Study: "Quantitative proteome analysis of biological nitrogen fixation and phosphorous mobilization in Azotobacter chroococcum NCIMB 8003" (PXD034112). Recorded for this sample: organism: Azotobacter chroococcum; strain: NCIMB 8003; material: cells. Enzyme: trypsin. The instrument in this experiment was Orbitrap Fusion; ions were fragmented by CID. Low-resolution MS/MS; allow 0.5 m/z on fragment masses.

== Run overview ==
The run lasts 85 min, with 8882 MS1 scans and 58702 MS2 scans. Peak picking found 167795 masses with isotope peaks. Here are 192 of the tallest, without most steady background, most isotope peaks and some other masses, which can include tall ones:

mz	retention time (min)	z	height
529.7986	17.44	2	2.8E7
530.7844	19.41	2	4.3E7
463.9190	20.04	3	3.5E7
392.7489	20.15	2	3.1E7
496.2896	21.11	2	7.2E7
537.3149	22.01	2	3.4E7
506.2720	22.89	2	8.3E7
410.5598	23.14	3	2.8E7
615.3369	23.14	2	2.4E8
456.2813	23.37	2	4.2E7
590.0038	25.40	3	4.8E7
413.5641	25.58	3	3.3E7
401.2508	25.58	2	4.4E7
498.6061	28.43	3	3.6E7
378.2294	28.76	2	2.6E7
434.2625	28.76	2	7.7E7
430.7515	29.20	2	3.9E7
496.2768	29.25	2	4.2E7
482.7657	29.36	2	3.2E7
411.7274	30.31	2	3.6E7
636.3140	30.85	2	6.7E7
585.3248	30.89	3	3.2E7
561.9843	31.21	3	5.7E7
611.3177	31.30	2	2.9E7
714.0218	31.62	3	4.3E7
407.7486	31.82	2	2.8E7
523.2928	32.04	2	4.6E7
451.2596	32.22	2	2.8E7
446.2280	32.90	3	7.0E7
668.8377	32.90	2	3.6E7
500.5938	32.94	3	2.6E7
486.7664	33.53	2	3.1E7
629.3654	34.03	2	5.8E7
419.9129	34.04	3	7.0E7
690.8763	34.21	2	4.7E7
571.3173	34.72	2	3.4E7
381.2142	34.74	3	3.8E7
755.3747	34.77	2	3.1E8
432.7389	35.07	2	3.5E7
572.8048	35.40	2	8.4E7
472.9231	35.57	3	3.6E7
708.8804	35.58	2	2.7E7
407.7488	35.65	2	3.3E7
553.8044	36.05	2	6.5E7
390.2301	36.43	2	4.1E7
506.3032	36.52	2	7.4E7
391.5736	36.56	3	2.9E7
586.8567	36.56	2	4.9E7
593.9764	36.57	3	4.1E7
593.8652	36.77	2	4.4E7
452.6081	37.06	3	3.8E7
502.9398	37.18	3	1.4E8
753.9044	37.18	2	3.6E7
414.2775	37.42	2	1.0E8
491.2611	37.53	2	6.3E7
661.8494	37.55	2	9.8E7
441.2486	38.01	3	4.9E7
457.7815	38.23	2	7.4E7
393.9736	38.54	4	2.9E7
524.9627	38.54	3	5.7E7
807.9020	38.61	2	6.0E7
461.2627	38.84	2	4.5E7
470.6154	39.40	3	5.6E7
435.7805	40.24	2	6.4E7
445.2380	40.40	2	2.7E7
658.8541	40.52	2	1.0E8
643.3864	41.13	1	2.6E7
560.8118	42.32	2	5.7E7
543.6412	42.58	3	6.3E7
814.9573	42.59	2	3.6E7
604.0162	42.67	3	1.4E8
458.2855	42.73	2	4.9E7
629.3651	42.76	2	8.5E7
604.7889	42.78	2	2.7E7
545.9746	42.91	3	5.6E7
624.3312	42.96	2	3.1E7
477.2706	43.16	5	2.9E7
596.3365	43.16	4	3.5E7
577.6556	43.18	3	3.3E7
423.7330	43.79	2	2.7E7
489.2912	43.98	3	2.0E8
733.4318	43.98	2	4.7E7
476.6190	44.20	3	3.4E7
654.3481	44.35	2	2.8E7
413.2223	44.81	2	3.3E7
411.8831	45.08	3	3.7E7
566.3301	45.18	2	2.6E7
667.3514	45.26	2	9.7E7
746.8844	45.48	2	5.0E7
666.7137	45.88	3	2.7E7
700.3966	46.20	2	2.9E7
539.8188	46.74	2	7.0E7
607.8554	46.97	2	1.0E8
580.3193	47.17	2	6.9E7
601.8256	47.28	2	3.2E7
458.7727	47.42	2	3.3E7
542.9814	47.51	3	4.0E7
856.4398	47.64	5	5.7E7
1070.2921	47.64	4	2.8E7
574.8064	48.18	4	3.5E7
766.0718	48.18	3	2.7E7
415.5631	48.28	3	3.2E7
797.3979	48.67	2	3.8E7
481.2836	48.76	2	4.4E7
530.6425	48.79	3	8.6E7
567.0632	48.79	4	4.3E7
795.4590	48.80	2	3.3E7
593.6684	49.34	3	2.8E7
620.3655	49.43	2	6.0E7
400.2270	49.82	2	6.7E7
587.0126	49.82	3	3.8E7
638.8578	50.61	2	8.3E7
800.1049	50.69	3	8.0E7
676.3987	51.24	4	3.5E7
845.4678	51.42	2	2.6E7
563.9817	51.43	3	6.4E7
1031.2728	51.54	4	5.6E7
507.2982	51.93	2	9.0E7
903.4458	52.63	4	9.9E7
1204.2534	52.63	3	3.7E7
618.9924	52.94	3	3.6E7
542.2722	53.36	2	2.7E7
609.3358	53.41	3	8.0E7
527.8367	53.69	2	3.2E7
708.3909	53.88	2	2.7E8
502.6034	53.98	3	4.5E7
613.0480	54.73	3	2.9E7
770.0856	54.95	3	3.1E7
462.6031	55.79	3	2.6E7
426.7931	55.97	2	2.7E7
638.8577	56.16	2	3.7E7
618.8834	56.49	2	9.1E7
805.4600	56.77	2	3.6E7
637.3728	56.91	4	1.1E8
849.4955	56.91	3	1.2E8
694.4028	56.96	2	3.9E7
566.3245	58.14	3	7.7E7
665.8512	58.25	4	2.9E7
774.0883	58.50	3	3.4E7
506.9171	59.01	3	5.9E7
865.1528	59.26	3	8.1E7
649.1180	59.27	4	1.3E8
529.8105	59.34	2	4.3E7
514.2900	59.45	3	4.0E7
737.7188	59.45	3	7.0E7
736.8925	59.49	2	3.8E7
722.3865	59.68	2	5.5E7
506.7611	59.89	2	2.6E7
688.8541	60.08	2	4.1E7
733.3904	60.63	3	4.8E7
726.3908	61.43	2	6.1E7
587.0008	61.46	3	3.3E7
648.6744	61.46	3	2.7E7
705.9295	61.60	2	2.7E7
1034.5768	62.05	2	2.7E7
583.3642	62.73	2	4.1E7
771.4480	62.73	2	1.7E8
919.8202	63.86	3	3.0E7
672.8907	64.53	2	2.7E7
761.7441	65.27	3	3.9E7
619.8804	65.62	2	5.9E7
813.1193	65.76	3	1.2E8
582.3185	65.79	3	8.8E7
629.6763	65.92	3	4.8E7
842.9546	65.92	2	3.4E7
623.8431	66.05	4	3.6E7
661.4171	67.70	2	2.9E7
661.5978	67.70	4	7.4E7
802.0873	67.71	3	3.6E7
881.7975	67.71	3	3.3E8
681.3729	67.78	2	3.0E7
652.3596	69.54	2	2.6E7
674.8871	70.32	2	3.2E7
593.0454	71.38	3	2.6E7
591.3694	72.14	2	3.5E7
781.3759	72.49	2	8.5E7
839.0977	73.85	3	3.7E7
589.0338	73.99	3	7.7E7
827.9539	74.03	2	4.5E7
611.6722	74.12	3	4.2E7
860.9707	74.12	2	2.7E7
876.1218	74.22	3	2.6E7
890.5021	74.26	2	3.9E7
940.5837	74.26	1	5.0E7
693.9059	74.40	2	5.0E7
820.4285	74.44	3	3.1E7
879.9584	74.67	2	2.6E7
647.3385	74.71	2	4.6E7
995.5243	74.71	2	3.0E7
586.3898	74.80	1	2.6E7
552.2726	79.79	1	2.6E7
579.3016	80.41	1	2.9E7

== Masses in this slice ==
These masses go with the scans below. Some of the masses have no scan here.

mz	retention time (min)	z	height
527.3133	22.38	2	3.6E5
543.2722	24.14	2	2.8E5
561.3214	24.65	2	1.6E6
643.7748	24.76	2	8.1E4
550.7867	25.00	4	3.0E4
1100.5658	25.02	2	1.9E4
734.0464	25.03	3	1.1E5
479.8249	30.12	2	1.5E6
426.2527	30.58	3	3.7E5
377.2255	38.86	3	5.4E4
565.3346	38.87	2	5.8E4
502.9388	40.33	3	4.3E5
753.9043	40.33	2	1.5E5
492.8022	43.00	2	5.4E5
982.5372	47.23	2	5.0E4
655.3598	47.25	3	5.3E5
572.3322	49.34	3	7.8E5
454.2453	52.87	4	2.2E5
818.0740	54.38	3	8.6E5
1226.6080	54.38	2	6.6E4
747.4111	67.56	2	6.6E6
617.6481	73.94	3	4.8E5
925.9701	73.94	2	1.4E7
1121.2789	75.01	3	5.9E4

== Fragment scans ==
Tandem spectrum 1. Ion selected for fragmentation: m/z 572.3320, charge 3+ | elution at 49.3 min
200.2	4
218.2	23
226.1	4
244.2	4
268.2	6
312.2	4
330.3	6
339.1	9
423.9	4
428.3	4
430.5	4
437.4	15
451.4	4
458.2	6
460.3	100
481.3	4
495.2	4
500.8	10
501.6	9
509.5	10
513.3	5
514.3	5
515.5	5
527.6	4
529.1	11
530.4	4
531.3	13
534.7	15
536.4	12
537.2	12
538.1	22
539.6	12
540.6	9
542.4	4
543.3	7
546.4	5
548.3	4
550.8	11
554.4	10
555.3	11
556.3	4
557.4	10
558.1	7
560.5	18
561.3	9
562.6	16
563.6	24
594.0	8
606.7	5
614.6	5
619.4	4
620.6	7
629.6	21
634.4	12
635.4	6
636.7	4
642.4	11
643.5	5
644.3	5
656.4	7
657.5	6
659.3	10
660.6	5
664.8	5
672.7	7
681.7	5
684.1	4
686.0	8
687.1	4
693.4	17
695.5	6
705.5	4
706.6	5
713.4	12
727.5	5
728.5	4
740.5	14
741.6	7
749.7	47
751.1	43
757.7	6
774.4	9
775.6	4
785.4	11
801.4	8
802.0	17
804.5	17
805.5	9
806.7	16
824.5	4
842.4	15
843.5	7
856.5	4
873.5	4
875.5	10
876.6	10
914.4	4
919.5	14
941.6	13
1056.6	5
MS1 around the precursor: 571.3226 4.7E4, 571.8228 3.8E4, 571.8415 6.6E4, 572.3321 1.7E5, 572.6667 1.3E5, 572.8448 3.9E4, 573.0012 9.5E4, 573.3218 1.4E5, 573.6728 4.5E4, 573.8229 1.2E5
Possible identities:
1. LTDKAIAEVDKALEAK: 99%
Identified fragments: 200.2 (y2-H2O), 218.2 (y2), 312.2 (b3-H2O), 437.4 (y8 2+), 458.2 (b4), 460.3 (y4), 513.3 (y5-H2O), 514.3 (y5-NH3), 531.3 (y5), 594.0 (y11 2+), 629.6 (y12 2+), 642.4 (b6), 643.5 (b6 M+1), 659.3 (y6), 693.4 (y13 2+), 695.5 (b7-H2O), 713.4 (b7), 740.5 (b14-H2O 2+), 749.7 (b14 2+), 751.1 (y14 2+), 774.4 (y7), 775.6 (y7 M+1), 785.4 (b15 2+), 801.4 (y15 2+), 842.4 (b8), 843.5 (b8 M+1), 873.5 (y8), 941.6 (b9)

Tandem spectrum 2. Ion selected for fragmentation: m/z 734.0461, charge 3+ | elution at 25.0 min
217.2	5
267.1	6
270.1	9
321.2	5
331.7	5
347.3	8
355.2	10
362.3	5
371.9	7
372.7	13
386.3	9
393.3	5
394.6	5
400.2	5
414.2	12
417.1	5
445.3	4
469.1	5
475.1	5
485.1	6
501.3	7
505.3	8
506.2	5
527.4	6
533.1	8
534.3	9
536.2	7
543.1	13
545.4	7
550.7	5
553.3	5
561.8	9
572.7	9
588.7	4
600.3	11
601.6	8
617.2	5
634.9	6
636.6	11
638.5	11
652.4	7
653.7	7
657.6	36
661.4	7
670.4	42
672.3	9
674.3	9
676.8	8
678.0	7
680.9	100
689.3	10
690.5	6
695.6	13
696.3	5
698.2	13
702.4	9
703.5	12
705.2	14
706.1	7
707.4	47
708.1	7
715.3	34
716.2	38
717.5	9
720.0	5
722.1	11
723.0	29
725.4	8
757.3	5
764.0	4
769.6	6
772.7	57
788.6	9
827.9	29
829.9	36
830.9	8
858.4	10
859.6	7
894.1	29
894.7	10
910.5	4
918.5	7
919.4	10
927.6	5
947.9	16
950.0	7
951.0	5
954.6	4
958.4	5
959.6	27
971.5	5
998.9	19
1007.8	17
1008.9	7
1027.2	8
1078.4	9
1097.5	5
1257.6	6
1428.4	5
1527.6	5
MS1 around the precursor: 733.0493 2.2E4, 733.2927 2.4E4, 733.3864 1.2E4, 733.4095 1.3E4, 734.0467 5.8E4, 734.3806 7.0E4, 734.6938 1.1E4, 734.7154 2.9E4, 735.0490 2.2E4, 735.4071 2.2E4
Possible identities:
1. GQVEKDDSQRQAALQAQAEK: 99%
Identified fragments: 347.3 (y3), 394.6 (y7 2+), 572.7 (b10 2+), 636.6 (b11 2+), 657.6 (b6), 674.3 (y6), 707.4 (b13 2+), 715.3 (y13 2+), 769.6 (y7-H2O), 772.7 (y14 2+), 829.9 (y15 2+), 894.1 (y16 2+), 927.6 (b17 2+), 959.6 (a9)

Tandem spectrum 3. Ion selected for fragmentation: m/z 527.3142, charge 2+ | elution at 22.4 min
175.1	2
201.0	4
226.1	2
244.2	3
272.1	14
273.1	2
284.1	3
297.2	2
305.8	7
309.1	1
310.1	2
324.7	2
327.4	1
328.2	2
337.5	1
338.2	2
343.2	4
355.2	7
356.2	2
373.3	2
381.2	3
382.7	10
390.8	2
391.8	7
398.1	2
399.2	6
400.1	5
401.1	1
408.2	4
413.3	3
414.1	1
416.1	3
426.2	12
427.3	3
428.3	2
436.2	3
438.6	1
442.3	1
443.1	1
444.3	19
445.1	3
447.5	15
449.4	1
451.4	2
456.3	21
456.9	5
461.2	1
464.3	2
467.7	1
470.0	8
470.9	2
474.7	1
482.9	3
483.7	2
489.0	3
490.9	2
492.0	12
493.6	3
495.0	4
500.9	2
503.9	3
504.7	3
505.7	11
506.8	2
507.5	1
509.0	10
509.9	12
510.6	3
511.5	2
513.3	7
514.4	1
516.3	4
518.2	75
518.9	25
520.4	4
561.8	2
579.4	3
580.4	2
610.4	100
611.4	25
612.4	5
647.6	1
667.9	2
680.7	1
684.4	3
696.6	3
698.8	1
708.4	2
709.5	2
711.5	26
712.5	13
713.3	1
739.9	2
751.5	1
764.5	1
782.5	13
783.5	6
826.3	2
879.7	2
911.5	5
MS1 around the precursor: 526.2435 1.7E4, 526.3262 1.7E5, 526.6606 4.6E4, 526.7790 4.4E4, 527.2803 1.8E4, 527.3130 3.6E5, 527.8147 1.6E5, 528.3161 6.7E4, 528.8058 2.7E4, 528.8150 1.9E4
Possible identities:
1. AAEATPPIKR: 99%
Identified fragments: 244.2 (a3), 272.1 (b3), 305.8 (y5 2+), 343.2 (b4), 426.2 (b5-H2O), 427.3 (b5-H2O M+1), 444.3 (b5), 445.1 (b5 M+1), 447.5 (y8-H2O 2+), 456.3 (y8 2+), 492.0 (y9 2+), 513.3 (y4), 514.4 (y4 M+1), 518.2 (prec-H2O 2+), 610.4 (y5), 611.4 (y5 M+1), 711.5 (y6), 712.5 (y6 M+1), 782.5 (y7), 783.5 (y7 M+1), 911.5 (y8)

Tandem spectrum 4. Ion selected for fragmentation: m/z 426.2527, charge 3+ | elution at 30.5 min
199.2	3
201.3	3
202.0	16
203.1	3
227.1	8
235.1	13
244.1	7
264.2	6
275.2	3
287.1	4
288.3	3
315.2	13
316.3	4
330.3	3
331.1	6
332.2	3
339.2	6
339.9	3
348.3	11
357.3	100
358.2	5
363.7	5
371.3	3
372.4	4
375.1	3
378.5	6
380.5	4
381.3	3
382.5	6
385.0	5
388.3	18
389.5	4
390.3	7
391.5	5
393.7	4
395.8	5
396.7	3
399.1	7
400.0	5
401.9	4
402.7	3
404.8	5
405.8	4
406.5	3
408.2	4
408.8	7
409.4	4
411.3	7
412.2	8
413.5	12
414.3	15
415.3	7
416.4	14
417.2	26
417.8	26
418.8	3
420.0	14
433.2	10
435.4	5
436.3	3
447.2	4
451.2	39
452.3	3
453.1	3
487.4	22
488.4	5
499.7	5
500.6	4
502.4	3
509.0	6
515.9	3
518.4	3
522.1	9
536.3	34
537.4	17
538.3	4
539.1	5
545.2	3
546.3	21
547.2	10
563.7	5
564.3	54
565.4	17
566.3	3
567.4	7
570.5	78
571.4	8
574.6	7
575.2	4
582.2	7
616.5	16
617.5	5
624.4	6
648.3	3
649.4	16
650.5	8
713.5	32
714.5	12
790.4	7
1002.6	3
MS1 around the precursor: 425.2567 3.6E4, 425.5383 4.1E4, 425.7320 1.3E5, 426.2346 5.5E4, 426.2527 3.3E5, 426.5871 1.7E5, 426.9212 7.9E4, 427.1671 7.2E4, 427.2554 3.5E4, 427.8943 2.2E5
Possible identities:
1. HPSEIPEVLKK: 75%
2. HPSEIPEVIKK: 25%
These differ only by I and L, which have the same mass.
Identified fragments, assuming the first: 235.1 (b2), 275.2 (y2), 348.3 (y6-H2O 2+ or y9 3+), 357.3 (y6 2+), 388.3 (y3), 433.2 (b4-H2O), 451.2 (b4), 452.3 (b4 M+1), 487.4 (y4), 488.4 (y4 M+1), 522.1 (y9 2+), 546.3 (b5-H2O), 547.2 (b5-H2O M+1), 564.3 (b5), 565.4 (b5 M+1), 570.5 (y10 2+), 616.5 (y5), 617.5 (y5 M+1), 713.5 (y6), 714.5 (y6 M+1), 790.4 (b7), 1002.6 (b9)

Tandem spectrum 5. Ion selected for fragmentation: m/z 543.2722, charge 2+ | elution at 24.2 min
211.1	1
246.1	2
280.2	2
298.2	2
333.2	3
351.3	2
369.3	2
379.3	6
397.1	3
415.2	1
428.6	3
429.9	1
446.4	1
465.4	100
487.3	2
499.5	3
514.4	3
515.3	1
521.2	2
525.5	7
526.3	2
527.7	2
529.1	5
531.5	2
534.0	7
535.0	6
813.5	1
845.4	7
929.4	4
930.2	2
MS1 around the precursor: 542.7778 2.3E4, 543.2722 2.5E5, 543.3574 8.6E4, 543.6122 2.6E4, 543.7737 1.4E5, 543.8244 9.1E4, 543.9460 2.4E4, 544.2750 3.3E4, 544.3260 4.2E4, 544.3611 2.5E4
Possible identities:
1. GVPEQEAEAR: 90%
Identified fragments: 465.4 (y8 2+), 929.4 (y8), 930.2 (y8 M+1)

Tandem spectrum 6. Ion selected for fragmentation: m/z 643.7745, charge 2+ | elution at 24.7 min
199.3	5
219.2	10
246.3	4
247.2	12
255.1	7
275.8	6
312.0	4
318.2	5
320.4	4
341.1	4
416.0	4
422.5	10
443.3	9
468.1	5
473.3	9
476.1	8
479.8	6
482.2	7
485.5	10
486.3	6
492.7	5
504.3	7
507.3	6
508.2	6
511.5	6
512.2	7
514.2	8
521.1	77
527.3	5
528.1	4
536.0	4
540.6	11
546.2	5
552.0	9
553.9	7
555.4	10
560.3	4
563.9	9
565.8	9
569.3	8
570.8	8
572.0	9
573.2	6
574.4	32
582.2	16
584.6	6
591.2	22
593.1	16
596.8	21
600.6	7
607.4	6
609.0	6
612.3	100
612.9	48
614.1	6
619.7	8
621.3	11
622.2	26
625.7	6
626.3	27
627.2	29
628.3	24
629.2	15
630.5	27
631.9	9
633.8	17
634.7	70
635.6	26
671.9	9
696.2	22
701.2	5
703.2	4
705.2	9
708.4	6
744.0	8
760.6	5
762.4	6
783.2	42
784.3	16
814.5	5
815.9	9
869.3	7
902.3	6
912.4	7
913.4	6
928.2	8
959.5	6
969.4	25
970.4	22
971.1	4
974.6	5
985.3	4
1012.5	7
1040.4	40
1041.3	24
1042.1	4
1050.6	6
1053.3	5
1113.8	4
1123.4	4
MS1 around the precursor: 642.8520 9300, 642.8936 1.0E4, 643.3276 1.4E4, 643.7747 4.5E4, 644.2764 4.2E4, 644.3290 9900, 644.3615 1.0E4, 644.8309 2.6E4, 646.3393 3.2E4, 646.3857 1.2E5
Possible identities:
1. FVAGESNC(+57.02)C(+57.02)SR: 99%
Identified fragments: 219.2 (a2), 247.2 (b2), 318.2 (b3), 486.3 (b5-H2O), 504.3 (b5), 521.1 (y9 2+), 582.2 (y4), 591.2 (b6), 634.7 (prec-H2O 2+), 696.2 (y5), 705.2 (b7), 783.2 (y6), 784.3 (y6 M+1), 912.4 (y7), 969.4 (y8), 1040.4 (y9), 1041.3 (y9 M+1)

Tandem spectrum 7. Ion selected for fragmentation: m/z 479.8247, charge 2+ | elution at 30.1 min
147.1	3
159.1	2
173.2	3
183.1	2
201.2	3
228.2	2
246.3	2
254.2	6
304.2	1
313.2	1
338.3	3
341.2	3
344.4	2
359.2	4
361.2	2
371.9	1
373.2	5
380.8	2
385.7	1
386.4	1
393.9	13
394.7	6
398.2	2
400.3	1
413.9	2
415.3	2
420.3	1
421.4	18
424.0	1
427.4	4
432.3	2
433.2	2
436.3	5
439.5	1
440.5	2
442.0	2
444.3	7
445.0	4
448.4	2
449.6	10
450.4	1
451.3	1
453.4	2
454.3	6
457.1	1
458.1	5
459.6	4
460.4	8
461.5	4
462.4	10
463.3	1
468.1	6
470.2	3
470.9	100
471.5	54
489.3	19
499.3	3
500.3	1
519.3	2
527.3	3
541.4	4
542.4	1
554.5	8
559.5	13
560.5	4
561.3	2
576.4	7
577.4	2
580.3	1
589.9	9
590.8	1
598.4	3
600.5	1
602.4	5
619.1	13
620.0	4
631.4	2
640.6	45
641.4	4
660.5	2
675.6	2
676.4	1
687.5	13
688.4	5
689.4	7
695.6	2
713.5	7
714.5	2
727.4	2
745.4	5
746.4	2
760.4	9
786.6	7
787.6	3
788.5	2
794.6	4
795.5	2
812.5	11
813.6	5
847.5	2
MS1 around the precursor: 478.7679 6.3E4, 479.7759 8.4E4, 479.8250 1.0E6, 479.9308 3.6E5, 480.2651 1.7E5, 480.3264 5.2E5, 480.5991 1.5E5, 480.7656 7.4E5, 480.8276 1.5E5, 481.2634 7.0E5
Possible identities:
1. ATVKVTLVK: 99%
Identified fragments: 147.1 (y1), 173.2 (b2), 246.3 (y2), 254.2 (b3-H2O), 393.9 (y7 2+), 460.4 (y4), 470.9 (prec-H2O 2+), 499.3 (b5), 541.4 (y5-H2O), 559.5 (y5), 560.5 (y5 M+1), 687.5 (y6), 688.4 (y6 M+1), 713.5 (b7), 714.5 (b7 M+1), 786.6 (y7), 787.6 (y7 M+1), 794.6 (b8-H2O), 812.5 (b8), 813.6 (b8 M+1)

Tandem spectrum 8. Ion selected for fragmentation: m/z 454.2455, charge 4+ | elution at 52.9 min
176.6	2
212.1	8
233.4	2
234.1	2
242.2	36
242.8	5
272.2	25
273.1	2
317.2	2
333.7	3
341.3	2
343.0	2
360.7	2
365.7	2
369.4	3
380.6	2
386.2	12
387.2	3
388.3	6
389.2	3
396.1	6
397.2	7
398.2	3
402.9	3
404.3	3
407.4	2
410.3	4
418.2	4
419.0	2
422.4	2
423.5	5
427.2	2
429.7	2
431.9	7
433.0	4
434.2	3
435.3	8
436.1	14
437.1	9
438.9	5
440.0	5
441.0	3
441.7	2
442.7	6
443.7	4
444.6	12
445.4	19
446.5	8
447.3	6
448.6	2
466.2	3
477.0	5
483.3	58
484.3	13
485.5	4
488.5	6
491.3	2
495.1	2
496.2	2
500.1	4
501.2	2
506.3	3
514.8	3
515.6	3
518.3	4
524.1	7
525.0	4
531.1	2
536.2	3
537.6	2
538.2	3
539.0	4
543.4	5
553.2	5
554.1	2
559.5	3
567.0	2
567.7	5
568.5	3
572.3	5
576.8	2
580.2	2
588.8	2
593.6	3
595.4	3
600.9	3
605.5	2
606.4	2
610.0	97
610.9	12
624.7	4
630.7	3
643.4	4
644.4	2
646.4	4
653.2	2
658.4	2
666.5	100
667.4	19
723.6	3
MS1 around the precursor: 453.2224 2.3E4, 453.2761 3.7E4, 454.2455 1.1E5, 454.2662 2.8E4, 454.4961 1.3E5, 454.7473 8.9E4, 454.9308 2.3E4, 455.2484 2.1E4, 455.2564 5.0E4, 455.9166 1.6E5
Possible identities:
1. SVRFDSFHEILPNPR: 99%
Identified fragments: 242.2 (y4 2+), 272.2 (y2), 386.2 (y3), 387.2 (y3 M+1), 444.6 (b11 3+), 483.3 (y4), 484.3 (y4 M+1), 610.0 (b10 2+), 666.5 (b11 2+)

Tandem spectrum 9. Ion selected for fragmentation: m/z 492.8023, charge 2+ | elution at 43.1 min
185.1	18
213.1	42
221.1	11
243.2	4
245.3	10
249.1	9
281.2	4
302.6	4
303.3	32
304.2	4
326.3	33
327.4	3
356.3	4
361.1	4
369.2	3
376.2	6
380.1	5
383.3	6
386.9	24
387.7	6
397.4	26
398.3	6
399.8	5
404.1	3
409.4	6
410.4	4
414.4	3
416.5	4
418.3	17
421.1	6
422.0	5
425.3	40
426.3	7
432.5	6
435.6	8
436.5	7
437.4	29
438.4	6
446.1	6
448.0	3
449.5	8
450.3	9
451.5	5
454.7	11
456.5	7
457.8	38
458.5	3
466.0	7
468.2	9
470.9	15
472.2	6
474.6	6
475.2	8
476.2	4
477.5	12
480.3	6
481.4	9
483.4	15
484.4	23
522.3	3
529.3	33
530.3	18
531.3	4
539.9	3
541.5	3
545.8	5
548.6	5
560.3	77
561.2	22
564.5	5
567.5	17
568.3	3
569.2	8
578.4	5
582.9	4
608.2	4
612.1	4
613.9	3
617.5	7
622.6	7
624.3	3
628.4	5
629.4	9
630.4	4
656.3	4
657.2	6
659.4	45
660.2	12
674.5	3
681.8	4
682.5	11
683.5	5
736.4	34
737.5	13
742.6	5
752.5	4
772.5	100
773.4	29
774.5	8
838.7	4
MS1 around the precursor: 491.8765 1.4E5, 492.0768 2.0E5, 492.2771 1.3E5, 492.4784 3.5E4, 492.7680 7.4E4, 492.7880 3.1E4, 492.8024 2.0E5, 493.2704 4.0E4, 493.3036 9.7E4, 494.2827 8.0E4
Possible identities:
1. LVLVAADGAR: 99%
Identified fragments: 213.1 (b2), 245.3 (y5 2+), 303.3 (y3), 326.3 (b3), 386.9 (y8 2+), 397.4 (a4), 418.3 (y4), 425.3 (b4), 426.3 (b4 M+1), 560.3 (y6), 561.2 (y6 M+1), 567.5 (b6), 568.3 (b6 M+1), 659.4 (y7), 660.2 (y7 M+1), 682.5 (b7), 683.5 (b7 M+1), 772.5 (y8), 773.4 (y8 M+1)

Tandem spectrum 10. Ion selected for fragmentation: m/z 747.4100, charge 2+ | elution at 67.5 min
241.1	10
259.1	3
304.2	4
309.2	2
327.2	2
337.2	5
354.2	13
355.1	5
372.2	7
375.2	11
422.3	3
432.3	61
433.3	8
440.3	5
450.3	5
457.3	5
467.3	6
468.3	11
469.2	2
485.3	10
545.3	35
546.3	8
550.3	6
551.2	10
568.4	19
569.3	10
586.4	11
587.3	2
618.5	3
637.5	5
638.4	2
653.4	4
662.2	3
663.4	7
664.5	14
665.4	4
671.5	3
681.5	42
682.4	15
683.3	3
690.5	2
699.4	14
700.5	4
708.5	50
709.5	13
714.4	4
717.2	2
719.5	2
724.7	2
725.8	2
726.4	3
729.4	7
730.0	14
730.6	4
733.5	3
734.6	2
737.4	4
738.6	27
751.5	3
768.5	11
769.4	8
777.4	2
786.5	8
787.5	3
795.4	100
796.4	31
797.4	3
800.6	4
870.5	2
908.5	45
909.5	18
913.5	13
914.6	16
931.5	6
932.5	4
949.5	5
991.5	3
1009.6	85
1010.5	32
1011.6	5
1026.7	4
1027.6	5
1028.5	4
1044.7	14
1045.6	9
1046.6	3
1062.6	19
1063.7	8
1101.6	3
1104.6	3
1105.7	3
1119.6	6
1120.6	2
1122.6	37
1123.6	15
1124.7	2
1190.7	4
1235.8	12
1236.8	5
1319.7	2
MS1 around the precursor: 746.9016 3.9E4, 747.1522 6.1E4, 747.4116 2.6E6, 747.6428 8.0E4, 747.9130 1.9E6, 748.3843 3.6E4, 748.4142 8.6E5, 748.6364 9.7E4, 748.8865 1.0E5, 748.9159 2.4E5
Possible identities:
1. NGSLLTLSYLGAER: 99%
Identified fragments: 241.1 (b3-H2O), 259.1 (b3), 304.2 (y2), 354.2 (b4-H2O), 372.2 (b4), 375.2 (y3), 432.3 (y4), 433.3 (y4 M+1), 457.3 (a5), 467.3 (b5-H2O), 468.3 (b5-NH3), 469.2 (b5-NH3 M+1), 485.3 (b5), 545.3 (y5), 546.3 (y5 M+1), 568.4 (b6-H2O), 586.4 (b6), 587.3 (b6 M+1), 618.5 (y11 2+), 671.5 (a7), 681.5 (b7-H2O or y13-H2O 2+), 699.4 (b7), 700.5 (b7 M+1), 708.5 (y6), 709.5 (y6 M+1), 738.6 (prec-H2O 2+), 768.5 (b8-H2O), 777.4 (y7-H2O), 786.5 (b8), 787.5 (b8 M+1), 795.4 (y7), 796.4 (y7 M+1), 908.5 (y8), 909.5 (y8 M+1), 931.5 (b9-H2O), 949.5 (b9), 991.5 (y9-H2O), 1009.6 (y9), 1010.5 (y9 M+1), 1044.7 (b10-H2O), 1062.6 (b10), 1063.7 (b10 M+1), 1101.6 (b11-H2O), 1104.6 (y10-H2O), 1119.6 (b11), 1120.6 (b11 M+1), 1122.6 (y10), 1123.6 (y10 M+1), 1190.7 (b12), 1235.8 (y11), 1236.8 (y11 M+1), 1319.7 (b13)

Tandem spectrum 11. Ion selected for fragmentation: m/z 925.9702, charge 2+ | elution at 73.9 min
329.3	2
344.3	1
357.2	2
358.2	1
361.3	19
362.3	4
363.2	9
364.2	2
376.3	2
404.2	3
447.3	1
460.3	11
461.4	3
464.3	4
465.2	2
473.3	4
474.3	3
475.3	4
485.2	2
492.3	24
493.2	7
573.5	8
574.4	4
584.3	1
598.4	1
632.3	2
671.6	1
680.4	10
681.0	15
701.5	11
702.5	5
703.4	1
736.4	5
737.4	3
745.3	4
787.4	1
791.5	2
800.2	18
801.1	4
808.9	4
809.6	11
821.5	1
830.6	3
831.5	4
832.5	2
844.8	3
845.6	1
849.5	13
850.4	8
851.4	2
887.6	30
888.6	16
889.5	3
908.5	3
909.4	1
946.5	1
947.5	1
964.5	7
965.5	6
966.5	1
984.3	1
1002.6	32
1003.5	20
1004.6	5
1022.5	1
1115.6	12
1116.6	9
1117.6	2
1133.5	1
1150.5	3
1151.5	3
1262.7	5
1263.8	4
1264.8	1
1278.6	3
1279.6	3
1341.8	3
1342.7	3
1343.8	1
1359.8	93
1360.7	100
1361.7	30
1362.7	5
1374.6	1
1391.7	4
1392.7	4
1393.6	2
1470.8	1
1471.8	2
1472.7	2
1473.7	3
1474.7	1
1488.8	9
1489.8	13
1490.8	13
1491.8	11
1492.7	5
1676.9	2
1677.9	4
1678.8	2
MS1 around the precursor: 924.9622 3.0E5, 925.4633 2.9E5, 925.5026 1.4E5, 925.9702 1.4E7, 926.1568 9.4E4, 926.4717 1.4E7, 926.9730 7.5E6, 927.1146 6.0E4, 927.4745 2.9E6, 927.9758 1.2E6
Possible identities:
1. YAQEPFLDGEQLVWR: 99%
Identified fragments: 361.3 (y2), 362.3 (y2 M+1), 363.2 (b3), 364.2 (b3 M+1), 460.3 (y3), 461.4 (y3 M+1), 464.3 (a4), 475.3 (b4-NH3), 492.3 (b4), 493.2 (b4 M+1), 573.5 (y4), 574.4 (y4 M+1), 680.4 (y11 2+), 701.5 (y5), 702.5 (y5 M+1), 736.4 (b6), 737.4 (b6 M+1), 800.2 (y13-H2O 2+), 830.6 (y6), 831.5 (b7-H2O), 849.5 (b7), 850.4 (b7 M+1), 887.6 (y7), 888.6 (y7 M+1), 964.5 (b8), 1002.6 (y8), 1115.6 (y9), 1116.6 (y9 M+1), 1150.5 (b10), 1262.7 (y10), 1263.8 (y10 M+1), 1278.6 (b11), 1341.8 (y11-H2O), 1342.7 (y11-NH3), 1343.8 (y11-NH3 M+1), 1359.8 (y11), 1391.7 (b12), 1392.7 (b12 M+1), 1471.8 (y12-NH3), 1472.7 (b13-H2O), 1473.7 (b13-NH3), 1474.7 (b13-NH3 M+1), 1488.8 (y12), 1490.8 (b13), 1491.8 (b13 M+1), 1676.9 (b14)

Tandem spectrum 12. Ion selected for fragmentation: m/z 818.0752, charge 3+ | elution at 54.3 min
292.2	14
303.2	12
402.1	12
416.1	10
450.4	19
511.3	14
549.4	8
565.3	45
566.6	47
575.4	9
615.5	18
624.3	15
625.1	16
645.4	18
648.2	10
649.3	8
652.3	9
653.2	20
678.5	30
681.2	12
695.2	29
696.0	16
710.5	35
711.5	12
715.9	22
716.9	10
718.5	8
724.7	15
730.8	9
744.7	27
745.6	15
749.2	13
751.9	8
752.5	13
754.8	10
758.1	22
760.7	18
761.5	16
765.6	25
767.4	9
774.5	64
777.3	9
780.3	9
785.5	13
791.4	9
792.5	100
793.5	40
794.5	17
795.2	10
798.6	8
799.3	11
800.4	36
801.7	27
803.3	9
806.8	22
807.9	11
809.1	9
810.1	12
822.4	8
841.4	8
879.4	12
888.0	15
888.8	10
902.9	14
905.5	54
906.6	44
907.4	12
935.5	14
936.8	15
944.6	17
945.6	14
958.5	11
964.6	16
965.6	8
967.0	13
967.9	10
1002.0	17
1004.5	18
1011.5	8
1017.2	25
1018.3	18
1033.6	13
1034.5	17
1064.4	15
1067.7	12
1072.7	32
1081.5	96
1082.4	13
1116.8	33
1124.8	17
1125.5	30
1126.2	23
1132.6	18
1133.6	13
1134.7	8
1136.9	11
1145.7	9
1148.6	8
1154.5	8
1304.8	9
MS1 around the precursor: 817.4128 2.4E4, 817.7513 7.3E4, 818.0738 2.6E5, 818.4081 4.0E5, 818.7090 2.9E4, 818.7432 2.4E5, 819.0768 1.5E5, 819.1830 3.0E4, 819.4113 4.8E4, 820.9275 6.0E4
Possible identities:
1. YQQVEREAQN(+0.98)GDQLNIDFVGK: 90%
Identified fragments: 292.2 (b2), 303.2 (y3), 450.4 (y4), 565.3 (y5), 624.3 (b10 2+), 648.2 (b5), 678.5 (y6), 710.5 (b12 2+), 760.7 (y14 2+), 774.5 (b13 2+), 792.5 (y7), 793.5 (y7 M+1), 888.0 (b15 2+), 902.9 (y16 2+), 905.5 (y8), 944.6 (b16 2+), 1002.0 (b17 2+), 1004.5 (b8), 1017.2 (y18 2+), 1033.6 (y9), 1081.5 (y19 2+), 1125.5 (b19 2+), 1132.6 (b9), 1133.6 (b9 M+1), 1148.6 (y10)

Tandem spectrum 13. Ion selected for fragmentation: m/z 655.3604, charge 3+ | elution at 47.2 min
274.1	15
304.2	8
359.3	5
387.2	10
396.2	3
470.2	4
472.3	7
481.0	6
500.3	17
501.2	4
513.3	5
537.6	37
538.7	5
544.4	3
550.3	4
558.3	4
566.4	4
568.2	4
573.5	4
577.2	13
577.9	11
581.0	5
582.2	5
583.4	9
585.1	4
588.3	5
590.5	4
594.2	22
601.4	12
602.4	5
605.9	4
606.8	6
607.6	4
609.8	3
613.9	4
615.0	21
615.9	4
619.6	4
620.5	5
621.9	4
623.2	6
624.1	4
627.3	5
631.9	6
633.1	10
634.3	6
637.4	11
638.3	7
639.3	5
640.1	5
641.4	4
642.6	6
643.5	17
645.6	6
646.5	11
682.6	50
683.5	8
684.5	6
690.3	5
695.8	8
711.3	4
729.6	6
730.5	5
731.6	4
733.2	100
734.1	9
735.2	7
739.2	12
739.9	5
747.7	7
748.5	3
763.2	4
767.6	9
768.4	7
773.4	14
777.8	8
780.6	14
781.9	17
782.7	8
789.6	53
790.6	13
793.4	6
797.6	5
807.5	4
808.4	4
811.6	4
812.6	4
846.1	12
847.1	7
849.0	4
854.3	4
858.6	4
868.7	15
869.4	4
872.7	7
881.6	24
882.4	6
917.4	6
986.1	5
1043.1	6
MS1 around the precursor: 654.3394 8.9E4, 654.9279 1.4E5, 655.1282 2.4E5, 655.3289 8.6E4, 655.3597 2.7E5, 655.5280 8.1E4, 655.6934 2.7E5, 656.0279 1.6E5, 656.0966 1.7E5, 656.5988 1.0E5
Possible identities:
1. MAALLTPIPHSSGAQTVNR: 90%
Identified fragments: 274.1 (b3), 387.2 (b4), 500.3 (b5), 501.2 (b5 M+1), 577.2 (y11 2+), 583.4 (b6-H2O), 601.4 (b6), 602.4 (b6 M+1), 682.6 (y13 2+), 733.2 (y14 2+), 789.6 (y15 2+), 811.6 (b8), 846.1 (y16 2+), 881.6 (y17 2+)

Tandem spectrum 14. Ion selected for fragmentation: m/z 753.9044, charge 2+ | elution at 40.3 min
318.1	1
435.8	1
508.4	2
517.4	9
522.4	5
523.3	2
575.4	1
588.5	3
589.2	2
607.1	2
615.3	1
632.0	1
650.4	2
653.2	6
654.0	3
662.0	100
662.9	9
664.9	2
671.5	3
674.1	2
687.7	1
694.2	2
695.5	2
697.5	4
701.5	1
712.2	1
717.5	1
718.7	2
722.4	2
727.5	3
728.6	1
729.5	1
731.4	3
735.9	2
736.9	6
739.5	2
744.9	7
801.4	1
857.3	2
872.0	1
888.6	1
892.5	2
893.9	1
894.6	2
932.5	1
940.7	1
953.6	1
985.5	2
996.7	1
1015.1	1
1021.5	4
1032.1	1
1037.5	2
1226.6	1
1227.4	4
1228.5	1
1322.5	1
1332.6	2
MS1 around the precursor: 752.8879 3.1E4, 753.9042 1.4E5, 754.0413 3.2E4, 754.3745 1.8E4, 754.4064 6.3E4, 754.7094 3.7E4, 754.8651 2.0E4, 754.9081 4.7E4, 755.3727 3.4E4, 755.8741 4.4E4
Possible identities:
1. IAPGFEGGQQPLHR: 99%
Identified fragments: 522.4 (y4), 523.3 (y4 M+1), 650.4 (y5), 662.0 (y12 2+), 697.5 (y13 2+), 744.9 (prec-H2O 2+), 857.3 (b9), 985.5 (b10), 1021.5 (y9)

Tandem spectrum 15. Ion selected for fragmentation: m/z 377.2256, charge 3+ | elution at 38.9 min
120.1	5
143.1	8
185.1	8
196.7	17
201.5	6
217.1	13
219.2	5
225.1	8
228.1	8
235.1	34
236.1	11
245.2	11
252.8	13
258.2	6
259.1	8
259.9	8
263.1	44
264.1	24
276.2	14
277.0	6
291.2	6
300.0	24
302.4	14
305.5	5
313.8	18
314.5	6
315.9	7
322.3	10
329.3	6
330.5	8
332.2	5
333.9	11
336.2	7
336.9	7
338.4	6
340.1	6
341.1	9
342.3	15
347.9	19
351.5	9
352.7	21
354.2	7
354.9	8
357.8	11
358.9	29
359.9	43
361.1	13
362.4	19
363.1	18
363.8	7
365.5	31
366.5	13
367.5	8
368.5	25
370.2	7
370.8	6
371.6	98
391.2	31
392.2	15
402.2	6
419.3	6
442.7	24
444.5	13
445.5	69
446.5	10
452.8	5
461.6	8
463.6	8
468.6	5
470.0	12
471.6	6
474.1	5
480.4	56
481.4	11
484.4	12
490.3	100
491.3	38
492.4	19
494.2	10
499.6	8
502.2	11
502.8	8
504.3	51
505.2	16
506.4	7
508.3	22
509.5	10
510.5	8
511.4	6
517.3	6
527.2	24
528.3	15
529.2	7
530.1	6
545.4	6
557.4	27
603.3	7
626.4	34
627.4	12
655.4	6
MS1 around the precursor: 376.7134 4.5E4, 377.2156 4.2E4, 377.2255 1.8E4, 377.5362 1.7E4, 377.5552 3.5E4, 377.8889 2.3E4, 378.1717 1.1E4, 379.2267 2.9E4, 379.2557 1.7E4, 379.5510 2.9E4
Possible identities:
1. GLKVEVLDEK: 99%
Identified fragments: 143.1 (a2), 276.2 (y2), 302.4 (y5 2+), 313.8 (b6 2+), 371.6 (prec-H2O 3+), 391.2 (y3), 480.4 (y8 2+), 504.3 (y4), 505.2 (y4 M+1), 527.2 (b5), 603.3 (y5), 626.4 (b6), 627.4 (b6 M+1)

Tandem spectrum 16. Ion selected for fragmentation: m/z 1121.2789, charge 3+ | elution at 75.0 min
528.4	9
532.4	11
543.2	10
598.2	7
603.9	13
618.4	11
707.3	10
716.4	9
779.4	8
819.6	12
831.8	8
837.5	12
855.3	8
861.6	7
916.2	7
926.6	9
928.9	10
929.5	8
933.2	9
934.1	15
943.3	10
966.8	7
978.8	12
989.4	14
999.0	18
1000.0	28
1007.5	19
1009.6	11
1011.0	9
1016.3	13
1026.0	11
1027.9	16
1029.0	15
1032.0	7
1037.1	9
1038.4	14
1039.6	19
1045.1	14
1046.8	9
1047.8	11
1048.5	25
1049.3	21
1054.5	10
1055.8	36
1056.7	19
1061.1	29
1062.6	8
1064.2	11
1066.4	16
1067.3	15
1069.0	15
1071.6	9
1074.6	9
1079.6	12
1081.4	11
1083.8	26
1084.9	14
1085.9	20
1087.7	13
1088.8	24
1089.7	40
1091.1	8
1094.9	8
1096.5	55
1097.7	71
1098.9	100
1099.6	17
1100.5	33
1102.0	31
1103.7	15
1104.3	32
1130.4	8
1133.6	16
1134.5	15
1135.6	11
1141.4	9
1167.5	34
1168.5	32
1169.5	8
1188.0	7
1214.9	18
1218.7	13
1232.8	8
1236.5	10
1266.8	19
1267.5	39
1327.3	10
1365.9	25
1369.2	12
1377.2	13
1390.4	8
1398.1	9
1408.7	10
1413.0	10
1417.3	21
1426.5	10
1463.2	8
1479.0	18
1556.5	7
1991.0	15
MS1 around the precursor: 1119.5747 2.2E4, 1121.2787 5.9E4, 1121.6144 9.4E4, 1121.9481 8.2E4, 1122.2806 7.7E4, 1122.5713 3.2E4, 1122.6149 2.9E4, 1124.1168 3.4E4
Possible identities:
1. RAEPLPPPPAELLTNGTLEVVAPFAYSLQDR: 90%
Identified fragments: 618.4 (y5), 855.3 (y15 2+), 999.0 (b19 2+), 1009.6 (b10-NH3), 1047.8 (y19 2+), 1048.5 (b20 2+), 1079.6 (y9-NH3), 1096.5 (y9), 1104.3 (y20 2+), 1133.6 (b22 2+), 1167.5 (y10), 1266.8 (y11), 1365.9 (y12)

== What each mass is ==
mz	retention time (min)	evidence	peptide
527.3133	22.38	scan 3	AAEATPPIKR
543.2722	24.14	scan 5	GVPEQEAEAR
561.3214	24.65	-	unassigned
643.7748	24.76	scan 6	FVAGESNC(+57.02)C(+57.02)SR
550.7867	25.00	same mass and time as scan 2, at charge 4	GQVEKDDSQRQAALQAQAEK
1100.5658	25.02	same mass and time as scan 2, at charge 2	GQVEKDDSQRQAALQAQAEK
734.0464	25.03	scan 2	GQVEKDDSQRQAALQAQAEK
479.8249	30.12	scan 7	ATVKVTLVK
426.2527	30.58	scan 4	HPSEIPEVLKK (I or L uncertain)
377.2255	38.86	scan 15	GLKVEVLDEK
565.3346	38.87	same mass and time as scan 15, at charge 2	GLKVEVLDEK
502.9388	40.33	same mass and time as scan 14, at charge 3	IAPGFEGGQQPLHR
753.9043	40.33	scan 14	IAPGFEGGQQPLHR
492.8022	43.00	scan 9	LVLVAADGAR
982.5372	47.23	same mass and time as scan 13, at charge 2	MAALLTPIPHSSGAQTVNR
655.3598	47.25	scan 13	MAALLTPIPHSSGAQTVNR
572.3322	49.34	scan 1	LTDKAIAEVDKALEAK
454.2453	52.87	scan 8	SVRFDSFHEILPNPR
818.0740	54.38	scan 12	YQQVEREAQN(+0.98)GDQLNIDFVGK
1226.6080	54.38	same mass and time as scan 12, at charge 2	YQQVEREAQN(+0.98)GDQLNIDFVGK
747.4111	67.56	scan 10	NGSLLTLSYLGAER
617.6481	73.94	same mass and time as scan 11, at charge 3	YAQEPFLDGEQLVWR
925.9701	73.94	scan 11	YAQEPFLDGEQLVWR
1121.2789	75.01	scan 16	RAEPLPPPPAELLTNGTLEVVAPFAYSLQDR